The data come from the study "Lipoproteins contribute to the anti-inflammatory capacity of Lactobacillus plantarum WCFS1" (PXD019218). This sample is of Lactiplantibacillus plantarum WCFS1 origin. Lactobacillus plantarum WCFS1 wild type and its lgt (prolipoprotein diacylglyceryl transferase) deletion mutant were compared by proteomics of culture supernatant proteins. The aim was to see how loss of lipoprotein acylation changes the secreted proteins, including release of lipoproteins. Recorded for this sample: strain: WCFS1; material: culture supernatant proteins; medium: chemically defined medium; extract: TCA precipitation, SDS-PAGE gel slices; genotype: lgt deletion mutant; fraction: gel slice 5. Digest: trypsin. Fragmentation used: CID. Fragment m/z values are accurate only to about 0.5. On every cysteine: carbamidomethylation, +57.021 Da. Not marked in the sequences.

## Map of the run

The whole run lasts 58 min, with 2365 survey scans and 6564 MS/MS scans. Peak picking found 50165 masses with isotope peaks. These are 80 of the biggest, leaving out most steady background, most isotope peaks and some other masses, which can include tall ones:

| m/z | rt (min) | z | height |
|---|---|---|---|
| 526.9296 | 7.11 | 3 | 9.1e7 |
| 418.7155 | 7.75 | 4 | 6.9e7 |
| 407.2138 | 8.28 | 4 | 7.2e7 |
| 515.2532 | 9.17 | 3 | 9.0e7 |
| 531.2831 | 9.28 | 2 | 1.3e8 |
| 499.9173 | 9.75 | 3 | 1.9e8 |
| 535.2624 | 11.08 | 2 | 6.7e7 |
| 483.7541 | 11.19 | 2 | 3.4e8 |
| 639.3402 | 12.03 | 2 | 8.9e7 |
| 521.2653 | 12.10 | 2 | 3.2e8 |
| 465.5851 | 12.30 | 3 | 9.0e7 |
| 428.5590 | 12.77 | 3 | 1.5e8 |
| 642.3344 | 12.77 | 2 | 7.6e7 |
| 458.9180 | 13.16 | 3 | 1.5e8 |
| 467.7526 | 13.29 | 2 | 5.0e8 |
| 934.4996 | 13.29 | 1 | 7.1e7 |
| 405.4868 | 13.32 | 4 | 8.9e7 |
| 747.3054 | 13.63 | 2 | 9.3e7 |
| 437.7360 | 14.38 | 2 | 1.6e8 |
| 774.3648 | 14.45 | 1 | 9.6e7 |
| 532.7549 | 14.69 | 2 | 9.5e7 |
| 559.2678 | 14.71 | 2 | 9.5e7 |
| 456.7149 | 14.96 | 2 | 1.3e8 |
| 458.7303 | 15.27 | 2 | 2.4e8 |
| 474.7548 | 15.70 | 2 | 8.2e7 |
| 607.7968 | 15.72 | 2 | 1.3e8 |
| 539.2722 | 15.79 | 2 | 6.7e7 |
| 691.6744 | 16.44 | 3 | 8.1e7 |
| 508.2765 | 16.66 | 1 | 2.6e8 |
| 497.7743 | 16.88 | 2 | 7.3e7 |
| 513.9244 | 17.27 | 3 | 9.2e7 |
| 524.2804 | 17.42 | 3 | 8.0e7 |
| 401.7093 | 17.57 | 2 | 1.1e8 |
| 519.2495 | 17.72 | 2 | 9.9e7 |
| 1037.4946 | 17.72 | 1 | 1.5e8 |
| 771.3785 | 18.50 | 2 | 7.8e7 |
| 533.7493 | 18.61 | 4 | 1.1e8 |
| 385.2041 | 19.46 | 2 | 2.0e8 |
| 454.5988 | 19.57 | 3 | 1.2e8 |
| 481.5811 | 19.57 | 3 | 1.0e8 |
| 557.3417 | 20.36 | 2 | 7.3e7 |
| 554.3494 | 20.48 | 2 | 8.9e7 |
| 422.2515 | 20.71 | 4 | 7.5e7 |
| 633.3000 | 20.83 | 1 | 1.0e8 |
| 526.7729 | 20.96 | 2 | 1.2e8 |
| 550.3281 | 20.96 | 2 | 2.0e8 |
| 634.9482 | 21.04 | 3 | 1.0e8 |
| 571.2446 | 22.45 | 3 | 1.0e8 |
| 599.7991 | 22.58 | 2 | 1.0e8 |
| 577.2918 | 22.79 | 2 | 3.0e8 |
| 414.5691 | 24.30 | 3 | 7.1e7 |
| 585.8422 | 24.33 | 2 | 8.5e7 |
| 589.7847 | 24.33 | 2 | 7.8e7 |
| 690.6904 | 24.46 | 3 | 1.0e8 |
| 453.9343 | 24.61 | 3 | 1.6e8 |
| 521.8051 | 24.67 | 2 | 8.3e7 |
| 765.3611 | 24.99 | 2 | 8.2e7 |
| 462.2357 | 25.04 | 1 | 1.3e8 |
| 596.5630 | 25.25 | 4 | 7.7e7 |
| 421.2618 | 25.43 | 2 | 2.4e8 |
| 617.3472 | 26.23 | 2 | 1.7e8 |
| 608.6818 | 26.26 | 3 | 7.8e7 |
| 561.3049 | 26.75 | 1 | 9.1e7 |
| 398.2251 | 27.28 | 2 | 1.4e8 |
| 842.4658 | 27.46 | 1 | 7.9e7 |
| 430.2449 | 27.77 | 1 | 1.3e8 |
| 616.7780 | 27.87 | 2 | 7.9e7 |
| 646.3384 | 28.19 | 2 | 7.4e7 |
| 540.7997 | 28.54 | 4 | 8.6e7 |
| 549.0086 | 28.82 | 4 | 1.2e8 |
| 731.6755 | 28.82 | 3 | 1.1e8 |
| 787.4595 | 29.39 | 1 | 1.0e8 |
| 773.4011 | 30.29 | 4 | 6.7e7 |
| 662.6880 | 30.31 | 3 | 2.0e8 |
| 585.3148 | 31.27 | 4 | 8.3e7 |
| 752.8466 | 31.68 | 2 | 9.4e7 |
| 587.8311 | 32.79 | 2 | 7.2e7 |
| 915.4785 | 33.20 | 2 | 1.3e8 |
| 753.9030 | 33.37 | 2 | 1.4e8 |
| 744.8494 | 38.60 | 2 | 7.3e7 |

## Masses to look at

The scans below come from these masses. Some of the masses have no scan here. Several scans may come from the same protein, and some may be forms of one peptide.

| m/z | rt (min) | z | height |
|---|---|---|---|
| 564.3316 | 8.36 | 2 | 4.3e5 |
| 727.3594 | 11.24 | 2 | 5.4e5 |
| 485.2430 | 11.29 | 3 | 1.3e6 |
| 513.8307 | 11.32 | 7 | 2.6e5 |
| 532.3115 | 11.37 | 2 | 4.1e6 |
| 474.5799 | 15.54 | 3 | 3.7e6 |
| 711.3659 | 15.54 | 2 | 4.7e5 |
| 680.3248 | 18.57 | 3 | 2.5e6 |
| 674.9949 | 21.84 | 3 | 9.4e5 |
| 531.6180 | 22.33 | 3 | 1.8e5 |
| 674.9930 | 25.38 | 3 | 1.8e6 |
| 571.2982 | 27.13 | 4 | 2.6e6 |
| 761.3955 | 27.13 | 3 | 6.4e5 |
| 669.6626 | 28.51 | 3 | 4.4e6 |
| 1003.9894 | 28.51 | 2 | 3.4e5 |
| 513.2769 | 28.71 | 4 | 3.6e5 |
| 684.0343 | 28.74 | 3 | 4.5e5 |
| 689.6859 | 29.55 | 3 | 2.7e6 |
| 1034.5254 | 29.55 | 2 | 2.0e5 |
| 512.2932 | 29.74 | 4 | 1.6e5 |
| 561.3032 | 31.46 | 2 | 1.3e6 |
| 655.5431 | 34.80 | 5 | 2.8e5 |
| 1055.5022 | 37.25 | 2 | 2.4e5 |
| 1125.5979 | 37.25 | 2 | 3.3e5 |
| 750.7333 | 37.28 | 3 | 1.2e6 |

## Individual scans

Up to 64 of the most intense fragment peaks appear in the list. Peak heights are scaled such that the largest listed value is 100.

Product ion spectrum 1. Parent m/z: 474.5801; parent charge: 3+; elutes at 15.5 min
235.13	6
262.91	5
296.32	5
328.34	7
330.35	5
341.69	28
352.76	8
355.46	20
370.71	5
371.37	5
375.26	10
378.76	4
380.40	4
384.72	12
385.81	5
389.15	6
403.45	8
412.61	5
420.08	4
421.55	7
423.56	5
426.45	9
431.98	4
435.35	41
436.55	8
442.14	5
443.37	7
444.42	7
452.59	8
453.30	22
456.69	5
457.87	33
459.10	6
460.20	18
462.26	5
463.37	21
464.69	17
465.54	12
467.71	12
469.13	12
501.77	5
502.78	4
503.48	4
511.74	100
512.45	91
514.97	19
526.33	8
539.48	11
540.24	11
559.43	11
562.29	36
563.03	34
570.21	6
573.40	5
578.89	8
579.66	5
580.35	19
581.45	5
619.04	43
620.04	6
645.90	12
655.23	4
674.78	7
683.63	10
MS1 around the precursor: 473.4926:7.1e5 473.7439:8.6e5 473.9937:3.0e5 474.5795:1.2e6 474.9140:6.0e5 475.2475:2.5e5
Annotated peaks: 235.13 (a2); 460.20 (y4); 559.43 (y5); 580.35 (y10(2+)); 645.90 (y11(2+))
Peptide: MMDKQTQVATIR, probability 90%
Source protein: Foldase protein PrsA 2 (prsA2, Q88T16)

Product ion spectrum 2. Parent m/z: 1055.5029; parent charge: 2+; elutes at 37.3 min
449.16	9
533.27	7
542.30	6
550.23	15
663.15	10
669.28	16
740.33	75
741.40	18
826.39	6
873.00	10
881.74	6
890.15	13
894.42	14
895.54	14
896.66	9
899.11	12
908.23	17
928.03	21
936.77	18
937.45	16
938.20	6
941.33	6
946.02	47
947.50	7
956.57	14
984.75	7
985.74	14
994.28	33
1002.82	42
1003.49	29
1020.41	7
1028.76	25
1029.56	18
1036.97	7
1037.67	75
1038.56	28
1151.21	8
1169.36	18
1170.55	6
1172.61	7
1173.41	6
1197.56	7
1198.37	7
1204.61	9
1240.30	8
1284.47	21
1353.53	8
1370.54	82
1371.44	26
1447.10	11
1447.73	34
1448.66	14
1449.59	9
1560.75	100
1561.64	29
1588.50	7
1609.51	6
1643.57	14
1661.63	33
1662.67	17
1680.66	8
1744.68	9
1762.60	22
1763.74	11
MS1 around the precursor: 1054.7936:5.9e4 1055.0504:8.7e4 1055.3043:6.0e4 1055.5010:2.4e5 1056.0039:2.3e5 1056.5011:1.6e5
Annotated peaks: 449.16 (y4); 533.27 (y5-NH3); 550.23 (y5); 663.15 (y6); 669.28 (b6); 740.33 (b7); 741.40 (b7 13C); 826.39 (y7); 881.74 (b16(2+)); 899.11 (y16(2+)); 908.23 (b9); 941.33 (y8); 946.02 (b17(2+)); 947.50 (y17-H2O(2+)); 956.57 (y17(2+)); 1002.82 (b18(2+)); 1169.36 (b11); 1170.55 (b11 13C); 1284.47 (b12); 1353.53 (y12-NH3); 1370.54 (y12); 1371.44 (y12 13C); 1447.73 (b13); 1448.66 (b13 13C); 1560.75 (b14); 1561.64 (b14 13C); 1588.50 (y14); 1643.57 (b15-H2O); 1661.63 (b15); 1662.67 (b15 13C); 1744.68 (b16-H2O); 1762.60 (b16); 1763.74 (b16 13C)
Peptide: VVDAHFAPAFNDYLTTQNS, probability 99%
Source protein: Foldase protein PrsA 2 (prsA2, Q88T16)

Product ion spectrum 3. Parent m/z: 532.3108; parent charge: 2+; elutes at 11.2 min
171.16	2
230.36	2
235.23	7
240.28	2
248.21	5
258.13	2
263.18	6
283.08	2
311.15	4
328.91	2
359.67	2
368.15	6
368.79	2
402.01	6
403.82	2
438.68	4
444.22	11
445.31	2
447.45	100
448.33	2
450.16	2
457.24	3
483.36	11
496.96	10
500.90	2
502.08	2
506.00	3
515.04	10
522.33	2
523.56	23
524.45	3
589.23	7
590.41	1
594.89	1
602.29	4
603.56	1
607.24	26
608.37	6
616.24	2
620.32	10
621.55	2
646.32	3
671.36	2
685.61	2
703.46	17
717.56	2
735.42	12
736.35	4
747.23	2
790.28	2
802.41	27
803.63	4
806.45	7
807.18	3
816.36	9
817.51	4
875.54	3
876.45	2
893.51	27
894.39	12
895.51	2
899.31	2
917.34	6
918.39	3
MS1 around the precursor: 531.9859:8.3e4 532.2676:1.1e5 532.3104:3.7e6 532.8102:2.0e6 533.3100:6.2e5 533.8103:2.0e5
Annotated peaks: 248.21 (y2); 258.13 (b3); 311.15 (b4-H2O); 368.15 (y6(2+)); 444.22 (y4); 445.31 (y4 13C); 447.45 (y8(2+)); 457.24 (b5); 496.96 (y9(2+)); 523.56 (precursor-H2O(2+)); 589.23 (y5-H2O); 590.41 (y5-H2O 13C); 602.29 (b6-H2O); 607.24 (y5); 608.37 (y5 13C); 620.32 (b6); 735.42 (y6); 736.35 (y6 13C); 806.45 (y7); 816.36 (b8); 817.51 (b8 13C); 875.54 (y8-H2O); 893.51 (y8); 894.39 (y8 13C); 917.34 (b9); 918.39 (b9 13C)
Peptide: AVSAKYPVTK, probability 99%
Source protein: Foldase protein PrsA 2 (prsA2, Q88T16)

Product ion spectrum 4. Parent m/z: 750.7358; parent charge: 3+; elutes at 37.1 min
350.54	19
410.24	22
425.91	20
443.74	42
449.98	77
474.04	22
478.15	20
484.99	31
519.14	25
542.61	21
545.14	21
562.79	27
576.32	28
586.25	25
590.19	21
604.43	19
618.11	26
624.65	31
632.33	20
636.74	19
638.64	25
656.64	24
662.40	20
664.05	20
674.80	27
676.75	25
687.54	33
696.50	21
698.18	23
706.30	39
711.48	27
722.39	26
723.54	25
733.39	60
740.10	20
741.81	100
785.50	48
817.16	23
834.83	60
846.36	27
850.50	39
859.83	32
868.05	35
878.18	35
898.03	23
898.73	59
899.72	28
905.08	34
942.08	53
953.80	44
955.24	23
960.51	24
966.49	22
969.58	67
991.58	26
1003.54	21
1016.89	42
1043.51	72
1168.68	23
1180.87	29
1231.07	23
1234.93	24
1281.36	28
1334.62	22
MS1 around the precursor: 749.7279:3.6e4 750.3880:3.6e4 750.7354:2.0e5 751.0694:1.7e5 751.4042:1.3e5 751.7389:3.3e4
Annotated peaks: 449.98 (y9(2+)); 632.33 (b11-H2O(2+)); 656.64 (y13(2+)); 662.40 (b6); 676.75 (b12(2+)); 898.73 (y9); 899.72 (y9 13C); 966.49 (b18(2+)); 969.58 (y10 or y18(2+)); 1016.89 (b19(2+)); 1043.51 (b20-H2O(2+)); 1168.68 (b10); 1334.62 (b12-H2O)
Peptide: LAQFDSYNQTLAPAIVQATAK, probability 90%
Source protein: Foldase protein PrsA 2 (prsA2, Q88T16)

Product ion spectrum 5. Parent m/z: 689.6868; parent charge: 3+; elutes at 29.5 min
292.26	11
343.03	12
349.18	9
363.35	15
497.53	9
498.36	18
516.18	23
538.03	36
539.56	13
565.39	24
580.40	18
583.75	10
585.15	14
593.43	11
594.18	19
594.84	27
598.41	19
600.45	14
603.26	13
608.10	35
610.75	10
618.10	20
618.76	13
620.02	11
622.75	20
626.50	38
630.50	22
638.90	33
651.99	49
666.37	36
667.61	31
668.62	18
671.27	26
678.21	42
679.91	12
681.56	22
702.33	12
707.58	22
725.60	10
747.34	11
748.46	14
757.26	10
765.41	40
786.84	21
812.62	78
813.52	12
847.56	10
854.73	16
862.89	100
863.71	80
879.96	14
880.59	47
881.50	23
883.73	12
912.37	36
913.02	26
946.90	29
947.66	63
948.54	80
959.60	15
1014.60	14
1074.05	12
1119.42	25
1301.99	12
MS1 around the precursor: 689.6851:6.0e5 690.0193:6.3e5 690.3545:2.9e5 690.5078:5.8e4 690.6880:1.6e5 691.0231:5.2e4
Annotated peaks: 497.53 (y8(2+)); 538.03 (b11(2+)); 565.39 (y4); 651.99 (b13(2+)); 666.37 (y5); 748.46 (y6-NH3); 765.41 (y6); 812.62 (y14(2+)); 862.89 (y15(2+)); 880.59 (y7); 881.50 (y7 13C); 912.37 (y16(2+)); 946.90 (b18(2+))
Peptide: TAAVTDDSGKQIDVTNYLR, probability 99%
Source protein: Foldase protein PrsA 2 (prsA2, Q88T16)

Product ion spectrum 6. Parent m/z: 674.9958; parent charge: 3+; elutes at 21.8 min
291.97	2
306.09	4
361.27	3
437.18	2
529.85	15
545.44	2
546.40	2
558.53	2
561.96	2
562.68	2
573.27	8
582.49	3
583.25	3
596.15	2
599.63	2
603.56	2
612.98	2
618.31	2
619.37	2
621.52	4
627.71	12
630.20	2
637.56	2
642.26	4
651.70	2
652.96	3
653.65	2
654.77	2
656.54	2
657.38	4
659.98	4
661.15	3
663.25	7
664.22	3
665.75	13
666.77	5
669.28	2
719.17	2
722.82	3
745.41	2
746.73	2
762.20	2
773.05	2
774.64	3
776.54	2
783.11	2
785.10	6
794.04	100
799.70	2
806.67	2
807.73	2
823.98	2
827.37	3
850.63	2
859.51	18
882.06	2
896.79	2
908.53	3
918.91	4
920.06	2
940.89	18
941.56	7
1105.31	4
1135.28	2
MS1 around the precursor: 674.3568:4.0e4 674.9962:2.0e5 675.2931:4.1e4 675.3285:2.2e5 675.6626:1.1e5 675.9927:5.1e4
Annotated peaks: 306.09 (b3); 437.18 (b4); 529.85 (y14(3+)); 621.52 (y11(2+)); 627.71 (y16(3+)); 745.41 (y13(2+)); 794.04 (y14(2+)); 859.51 (y15(2+)); 940.89 (y16(2+))
Peptide: AAYMPM(ox)TTVQHIATTNEK, probability 90%
Source protein: Foldase protein PrsA 2 (prsA2, Q88T16)

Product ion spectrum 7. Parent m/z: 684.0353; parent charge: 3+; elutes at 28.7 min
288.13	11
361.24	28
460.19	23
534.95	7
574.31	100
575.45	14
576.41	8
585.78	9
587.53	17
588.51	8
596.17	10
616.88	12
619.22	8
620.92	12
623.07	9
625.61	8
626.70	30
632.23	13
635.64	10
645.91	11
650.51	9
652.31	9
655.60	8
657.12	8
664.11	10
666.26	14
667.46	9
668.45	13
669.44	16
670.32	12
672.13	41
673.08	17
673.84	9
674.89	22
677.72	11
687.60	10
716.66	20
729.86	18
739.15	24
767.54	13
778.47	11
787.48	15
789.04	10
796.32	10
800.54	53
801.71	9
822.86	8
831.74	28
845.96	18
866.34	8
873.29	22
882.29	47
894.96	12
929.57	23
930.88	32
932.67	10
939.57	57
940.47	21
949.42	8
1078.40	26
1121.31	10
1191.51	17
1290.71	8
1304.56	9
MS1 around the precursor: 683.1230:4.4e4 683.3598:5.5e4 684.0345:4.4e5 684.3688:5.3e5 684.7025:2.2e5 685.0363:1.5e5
Annotated peaks: 288.13 (b3); 361.24 (y3); 460.19 (y4); 574.31 (y5); 575.45 (y5 13C); 616.88 (b11-H2O(2+)); 632.23 (b6); 645.91 (y11(2+)); 669.44 (y6-H2O); 729.86 (b13-H2O(2+)); 739.15 (b13(2+)); 767.54 (y13(2+)); 800.54 (y7); 801.71 (y7 13C); 831.74 (y14(2+)); 882.29 (y15(2+)); 894.96 (b16(2+)); 929.57 (y8); 939.57 (y16(2+)); 1290.71 (y11)
Peptide: TADTKDKPTYEIINVVSR, probability 99%
Source protein: Foldase protein PrsA 2 (prsA2, Q88T16)

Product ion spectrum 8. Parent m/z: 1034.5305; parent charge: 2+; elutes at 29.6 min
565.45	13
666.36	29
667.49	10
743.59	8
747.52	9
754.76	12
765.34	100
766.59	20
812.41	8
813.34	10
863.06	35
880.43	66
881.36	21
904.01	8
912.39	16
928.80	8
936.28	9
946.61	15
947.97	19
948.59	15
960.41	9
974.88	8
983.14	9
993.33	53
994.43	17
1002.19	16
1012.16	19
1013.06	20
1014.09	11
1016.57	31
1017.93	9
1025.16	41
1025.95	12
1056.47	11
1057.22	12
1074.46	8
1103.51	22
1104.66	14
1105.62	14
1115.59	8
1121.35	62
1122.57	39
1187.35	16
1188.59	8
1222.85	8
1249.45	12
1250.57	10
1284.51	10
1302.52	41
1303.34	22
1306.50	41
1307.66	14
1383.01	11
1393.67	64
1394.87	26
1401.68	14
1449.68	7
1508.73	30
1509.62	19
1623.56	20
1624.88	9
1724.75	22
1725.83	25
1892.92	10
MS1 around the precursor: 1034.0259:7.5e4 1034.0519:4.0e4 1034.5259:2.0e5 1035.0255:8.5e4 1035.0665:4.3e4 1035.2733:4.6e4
Annotated peaks: 565.45 (y4); 666.36 (y5); 667.49 (y5 13C); 754.76 (y13(2+)); 765.34 (y6); 812.41 (y14(2+)); 863.06 (y15(2+)); 880.43 (y7); 881.36 (y7 13C); 912.39 (y16(2+)); 947.97 (y17(2+)); 993.33 (y8); 994.43 (y8 13C); 1025.16 (precursor-H2O(2+)); 1056.47 (b11-H2O); 1074.46 (b11); 1103.51 (y9-H2O); 1104.66 (y9-H2O 13C); 1121.35 (y9); 1187.35 (b12); 1249.45 (y10); 1250.57 (y10 13C); 1284.51 (b13-H2O); 1302.52 (b13); 1303.34 (b13 13C); 1306.50 (y11); 1307.66 (y11 13C); 1393.67 (y12); 1394.87 (y12 13C); 1401.68 (b14); 1508.73 (y13); 1509.62 (y13 13C); 1623.56 (y14); 1724.75 (y15); 1725.83 (y15 13C); 1892.92 (b18)
Peptide: TAAVTDDSGKQIDVTNYLR at M+1, probability 99%
Source protein: Foldase protein PrsA 2 (prsA2, Q88T16)

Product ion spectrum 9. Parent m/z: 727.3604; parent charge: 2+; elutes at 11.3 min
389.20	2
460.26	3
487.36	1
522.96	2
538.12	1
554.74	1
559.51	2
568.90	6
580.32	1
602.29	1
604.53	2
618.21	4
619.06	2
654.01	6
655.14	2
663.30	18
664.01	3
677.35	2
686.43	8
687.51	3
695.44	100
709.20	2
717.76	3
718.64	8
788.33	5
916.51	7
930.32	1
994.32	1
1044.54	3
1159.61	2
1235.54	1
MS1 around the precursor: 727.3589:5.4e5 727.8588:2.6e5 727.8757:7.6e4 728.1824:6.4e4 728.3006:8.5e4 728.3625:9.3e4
Annotated peaks: 389.20 (y3); 460.26 (y4); 538.12 (b4); 559.51 (y5); 654.01 (y11(2+)); 788.33 (y7); 916.51 (y8); 1044.54 (y9)
Peptide: M(ox)M(ox)DKQTQVATIR, probability 99%
Source protein: Foldase protein PrsA 2 (prsA2, Q88T16)

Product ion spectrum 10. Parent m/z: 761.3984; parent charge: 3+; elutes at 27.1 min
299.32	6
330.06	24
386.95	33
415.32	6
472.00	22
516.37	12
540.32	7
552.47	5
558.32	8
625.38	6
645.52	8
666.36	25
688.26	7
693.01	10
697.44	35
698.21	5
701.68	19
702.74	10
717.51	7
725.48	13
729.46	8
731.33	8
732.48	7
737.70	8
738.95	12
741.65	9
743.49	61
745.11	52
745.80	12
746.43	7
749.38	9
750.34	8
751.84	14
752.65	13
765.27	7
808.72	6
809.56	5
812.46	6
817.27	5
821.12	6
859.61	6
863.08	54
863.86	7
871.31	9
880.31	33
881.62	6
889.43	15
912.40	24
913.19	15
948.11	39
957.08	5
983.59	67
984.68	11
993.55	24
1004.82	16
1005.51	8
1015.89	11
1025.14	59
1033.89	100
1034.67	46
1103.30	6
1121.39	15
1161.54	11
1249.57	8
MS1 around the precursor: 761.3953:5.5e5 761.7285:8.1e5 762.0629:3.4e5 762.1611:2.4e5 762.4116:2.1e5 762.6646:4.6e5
Compared with scan 5, the neutral mass is about 215.13 Da heavier. Shared peaks include scan 5's y5, y6, y7, y14(2+), y15(2+) and y16(2+).
Annotated peaks: 299.32 (b3-H2O); 330.06 (b7(2+)); 540.32 (b6-H2O); 558.32 (b6); 625.38 (y10(2+)); 666.36 (y5); 693.01 (b14-H2O(2+)); 697.44 (y12(2+)); 701.68 (b14(2+)); 765.27 (y6); 812.46 (y14(2+)); 859.61 (b17(2+)); 863.08 (y15(2+)); 871.31 (b9-H2O); 880.31 (y7); 889.43 (b9); 912.40 (y16(2+)); 948.11 (y17(2+)); 983.59 (y18(2+)); 993.55 (y8); 1025.14 (y19-H2O(2+)); 1033.89 (y19(2+)); 1121.39 (y9); 1161.54 (b12); 1249.57 (y10)
Peptide: SKTAAVTDDSGKQIDVTNYLR, probability 99%
Source protein: Foldase protein PrsA 2 (prsA2, Q88T16)

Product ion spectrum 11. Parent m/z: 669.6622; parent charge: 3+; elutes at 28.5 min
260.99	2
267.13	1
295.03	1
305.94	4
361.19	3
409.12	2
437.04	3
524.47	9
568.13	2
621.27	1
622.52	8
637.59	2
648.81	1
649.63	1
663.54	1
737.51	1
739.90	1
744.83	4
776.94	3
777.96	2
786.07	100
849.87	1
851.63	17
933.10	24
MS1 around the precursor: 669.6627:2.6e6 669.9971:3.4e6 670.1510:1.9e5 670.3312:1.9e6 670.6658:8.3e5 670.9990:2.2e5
Relative to scan 6, the neutral mass is about 16.00 Da lighter. The peaks in common include that scan's b3 and b4. Shifted by that mass, divided by the ion's charge: that scan's y14(2+) to 786.07, y14(3+) to 524.47, y15(2+) to 851.63, y16(2+) to 933.10, y16(3+) to 622.52.
Annotated peaks: 305.94 (b3); 437.04 (b4); 524.47 (y14(3+)); 568.13 (y15(3+)); 622.52 (y16(3+)); 776.94 (y14-H2O(2+)); 786.07 (y14(2+)); 851.63 (y15(2+)); 933.10 (y16(2+))
Peptide: AAYMPMTTVQHIATTNEK, probability 90%
Source protein: Foldase protein PrsA 2 (prsA2, Q88T16)

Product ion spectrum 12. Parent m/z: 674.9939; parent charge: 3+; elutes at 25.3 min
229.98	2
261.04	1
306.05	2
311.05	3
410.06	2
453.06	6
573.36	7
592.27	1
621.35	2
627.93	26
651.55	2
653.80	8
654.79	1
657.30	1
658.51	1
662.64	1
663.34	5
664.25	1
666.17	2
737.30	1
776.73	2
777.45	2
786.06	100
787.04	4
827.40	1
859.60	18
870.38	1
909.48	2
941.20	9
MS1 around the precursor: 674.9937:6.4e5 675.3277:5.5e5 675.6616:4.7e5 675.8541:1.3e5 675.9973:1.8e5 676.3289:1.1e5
The same precursor as scan 6, but 4 min later. A modification may sit on another residue here, which would move the fragments between the two sites. Shared peaks include scan 6's y15(2+), y16(2+) and y16(3+).
Annotated peaks: 453.06 (b4); 573.36 (y15(3+)); 627.93 (y16(3+)); 786.06 (y14(2+)); 859.60 (y15(2+)); 941.20 (y16(2+))
Peptide: AAYM(ox)PMTTVQHIATTNEK, probability 90%
Source protein: Foldase protein PrsA 2 (prsA2, Q88T16)

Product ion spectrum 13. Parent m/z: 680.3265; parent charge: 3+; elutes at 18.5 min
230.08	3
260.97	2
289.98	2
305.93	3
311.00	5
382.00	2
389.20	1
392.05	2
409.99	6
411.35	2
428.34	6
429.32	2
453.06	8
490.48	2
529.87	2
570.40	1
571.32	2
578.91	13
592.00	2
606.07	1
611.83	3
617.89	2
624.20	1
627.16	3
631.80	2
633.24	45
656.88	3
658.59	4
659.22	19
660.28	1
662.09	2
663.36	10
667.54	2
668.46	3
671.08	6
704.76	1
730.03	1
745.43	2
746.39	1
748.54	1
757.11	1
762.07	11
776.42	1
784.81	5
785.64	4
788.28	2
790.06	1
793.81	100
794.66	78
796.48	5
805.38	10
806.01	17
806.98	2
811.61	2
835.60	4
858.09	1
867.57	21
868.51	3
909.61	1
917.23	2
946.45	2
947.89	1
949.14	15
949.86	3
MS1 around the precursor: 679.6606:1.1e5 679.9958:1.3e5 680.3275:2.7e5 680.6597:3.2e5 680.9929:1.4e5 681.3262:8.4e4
Compared with scan 6, the neutral mass is about 15.99 Da heavier. Shared peaks include scan 6's y14(2+). Shifted by that mass, divided by the ion's charge: scan 6's b4 to 453.06, y15(2+) to 867.57, y16(2+) to 949.14, y16(3+) to 633.24.
Annotated peaks: 453.06 (b4); 578.91 (y15(3+)); 633.24 (y16(3+)); 663.36 (y6); 793.81 (y14(2+)); 867.57 (y15(2+)); 949.14 (y16(2+))
Peptide: AAYM(ox)PM(ox)TTVQHIATTNEK, probability 95%
Source protein: Foldase protein PrsA 2 (prsA2, Q88T16)

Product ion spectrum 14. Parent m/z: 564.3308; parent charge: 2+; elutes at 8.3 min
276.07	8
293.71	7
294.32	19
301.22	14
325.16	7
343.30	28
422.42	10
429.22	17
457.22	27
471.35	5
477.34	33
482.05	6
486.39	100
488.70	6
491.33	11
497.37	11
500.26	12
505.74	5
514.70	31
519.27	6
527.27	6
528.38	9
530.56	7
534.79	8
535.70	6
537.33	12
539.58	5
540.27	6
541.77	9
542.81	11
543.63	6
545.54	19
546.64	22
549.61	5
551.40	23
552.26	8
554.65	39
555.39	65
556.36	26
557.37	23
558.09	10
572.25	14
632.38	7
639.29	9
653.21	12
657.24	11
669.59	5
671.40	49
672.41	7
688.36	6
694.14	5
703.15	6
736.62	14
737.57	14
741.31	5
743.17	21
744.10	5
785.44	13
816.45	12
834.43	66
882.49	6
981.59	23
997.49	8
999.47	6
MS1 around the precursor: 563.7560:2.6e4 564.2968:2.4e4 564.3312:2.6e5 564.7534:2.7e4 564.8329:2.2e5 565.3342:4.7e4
Annotated peaks: 276.07 (b3-H2O); 294.32 (b3); 325.16 (y3-H2O); 343.30 (y3); 429.22 (a4); 457.22 (b4); 471.35 (y4); 477.34 (y8-H2O(2+)); 486.39 (y8(2+)); 514.70 (y9(2+)); 555.39 (precursor-H2O(2+)); 572.25 (y5); 639.29 (b6-H2O); 657.24 (b6); 671.40 (y6); 672.41 (y6 13C); 785.44 (b7); 816.45 (y7-H2O); 834.43 (y7); 882.49 (b8); 981.59 (b9)
Peptide: VGHYVTKPVK, probability 99%
Source protein: Foldase protein PrsA 2 (prsA2, Q88T16)

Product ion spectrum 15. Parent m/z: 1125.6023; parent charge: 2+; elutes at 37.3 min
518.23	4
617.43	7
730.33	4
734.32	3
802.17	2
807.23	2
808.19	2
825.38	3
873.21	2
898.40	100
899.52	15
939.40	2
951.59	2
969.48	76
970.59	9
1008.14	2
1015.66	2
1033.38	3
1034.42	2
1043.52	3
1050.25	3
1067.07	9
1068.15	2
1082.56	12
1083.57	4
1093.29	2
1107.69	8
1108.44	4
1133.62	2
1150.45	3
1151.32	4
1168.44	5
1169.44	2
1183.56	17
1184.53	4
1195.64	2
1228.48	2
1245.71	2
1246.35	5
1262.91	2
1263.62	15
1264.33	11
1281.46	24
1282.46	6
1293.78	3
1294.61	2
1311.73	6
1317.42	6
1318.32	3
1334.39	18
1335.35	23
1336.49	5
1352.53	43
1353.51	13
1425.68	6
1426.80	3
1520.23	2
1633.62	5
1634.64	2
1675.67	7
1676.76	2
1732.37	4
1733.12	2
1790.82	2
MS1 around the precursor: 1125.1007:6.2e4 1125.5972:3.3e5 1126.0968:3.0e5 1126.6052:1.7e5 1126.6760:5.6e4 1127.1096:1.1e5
Annotated peaks: 518.23 (y5); 617.43 (y6); 730.33 (y7); 807.23 (b7-H2O); 825.38 (b7); 898.40 (y9); 899.52 (y9 13C); 939.40 (b8); 969.48 (y10); 970.59 (y10 13C); 1033.38 (y19(2+)); 1050.25 (b9-NH3); 1082.56 (y11); 1083.57 (y11 13C); 1150.45 (b10-H2O); 1151.32 (b10-NH3); 1168.44 (b10); 1169.44 (b10 13C); 1183.56 (y12); 1184.53 (y12 13C); 1263.62 (b11-H2O); 1264.33 (b11-NH3); 1281.46 (b11); 1282.46 (b11 13C); 1311.73 (y13); 1334.39 (b12-H2O); 1352.53 (b12); 1353.51 (b12 13C); 1425.68 (y14); 1426.80 (y14 13C); 1633.62 (b15); 1634.64 (b15 13C); 1675.67 (y16); 1676.76 (y16 13C); 1790.82 (y17)
Peptide: LAQFDSYNQTLAPAIVQATAK, probability 99%
Source protein: Foldase protein PrsA 2 (prsA2, Q88T16)

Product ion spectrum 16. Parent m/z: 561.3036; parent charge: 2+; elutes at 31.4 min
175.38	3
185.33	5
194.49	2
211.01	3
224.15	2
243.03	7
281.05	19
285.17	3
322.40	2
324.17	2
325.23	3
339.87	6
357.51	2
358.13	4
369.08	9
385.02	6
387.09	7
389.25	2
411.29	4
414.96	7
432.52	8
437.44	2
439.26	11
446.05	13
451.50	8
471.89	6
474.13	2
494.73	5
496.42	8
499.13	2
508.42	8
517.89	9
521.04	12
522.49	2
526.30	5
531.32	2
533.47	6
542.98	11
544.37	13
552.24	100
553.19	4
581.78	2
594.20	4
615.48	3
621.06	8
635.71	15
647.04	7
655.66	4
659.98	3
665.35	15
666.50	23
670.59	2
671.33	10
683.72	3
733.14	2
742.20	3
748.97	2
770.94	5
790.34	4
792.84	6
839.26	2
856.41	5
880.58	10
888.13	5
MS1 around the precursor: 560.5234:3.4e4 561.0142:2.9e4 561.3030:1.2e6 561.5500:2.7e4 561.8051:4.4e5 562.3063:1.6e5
Annotated peaks: 175.38 (y1); 224.15 (b2-H2O); 439.26 (b4-NH3); 451.50 (y3); 552.24 (precursor-H2O(2+)); 666.50 (y5); 671.33 (b6); 880.58 (y7)
Peptide: QIDVTNYLR, probability 85%
Source protein: Foldase protein PrsA 2 (prsA2, Q88T16)

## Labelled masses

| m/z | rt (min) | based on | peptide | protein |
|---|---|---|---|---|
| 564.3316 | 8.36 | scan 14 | VGHYVTKPVK | prsA2 |
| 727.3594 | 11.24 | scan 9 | M(ox)M(ox)DKQTQVATIR | prsA2 |
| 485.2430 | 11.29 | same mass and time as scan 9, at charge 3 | M(ox)M(ox)DKQTQVATIR | prsA2 |
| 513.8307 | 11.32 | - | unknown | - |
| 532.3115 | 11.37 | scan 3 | AVSAKYPVTK | prsA2 |
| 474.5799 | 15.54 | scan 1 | MMDKQTQVATIR | prsA2 |
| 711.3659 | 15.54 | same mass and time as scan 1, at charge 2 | MMDKQTQVATIR | prsA2 |
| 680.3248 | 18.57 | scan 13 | AAYM(ox)PM(ox)TTVQHIATTNEK | prsA2 |
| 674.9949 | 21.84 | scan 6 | AAYMPM(ox)TTVQHIATTNEK | prsA2 |
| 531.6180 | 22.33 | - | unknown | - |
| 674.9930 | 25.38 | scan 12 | AAYM(ox)PMTTVQHIATTNEK | prsA2 |
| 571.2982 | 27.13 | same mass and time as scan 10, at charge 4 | SKTAAVTDDSGKQIDVTNYLR | prsA2 |
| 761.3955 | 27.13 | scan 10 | SKTAAVTDDSGKQIDVTNYLR | prsA2 |
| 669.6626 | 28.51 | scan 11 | AAYMPMTTVQHIATTNEK | prsA2 |
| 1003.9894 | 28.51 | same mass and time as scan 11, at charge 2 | AAYMPMTTVQHIATTNEK | prsA2 |
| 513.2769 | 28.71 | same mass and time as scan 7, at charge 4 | TADTKDKPTYEIINVVSR | prsA2 |
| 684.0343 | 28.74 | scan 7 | TADTKDKPTYEIINVVSR | prsA2 |
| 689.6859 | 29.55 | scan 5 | TAAVTDDSGKQIDVTNYLR | prsA2 |
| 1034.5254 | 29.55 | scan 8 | TAAVTDDSGKQIDVTNYLR at M+1 | prsA2 |
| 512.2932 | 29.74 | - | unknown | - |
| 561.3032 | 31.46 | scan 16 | QIDVTNYLR | prsA2 |
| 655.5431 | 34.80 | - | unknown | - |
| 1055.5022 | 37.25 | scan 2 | VVDAHFAPAFNDYLTTQNS | prsA2 |
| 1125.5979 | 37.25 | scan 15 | LAQFDSYNQTLAPAIVQATAK | prsA2 |
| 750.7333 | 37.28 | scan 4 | LAQFDSYNQTLAPAIVQATAK | prsA2 |

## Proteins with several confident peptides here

- Scans 1, 2, 3, 4, 5, 6, 7, 8, 9, 10, 11, 12, 13, 14, 15 and 16: 10 peptides of Foldase protein PrsA 2 (prsA2, Q88T16). These scans cover residues 117-126, 134-151, 186-206, 209-218, 223-240, 242-262, 270-281 and 291-309 of its 309 residues.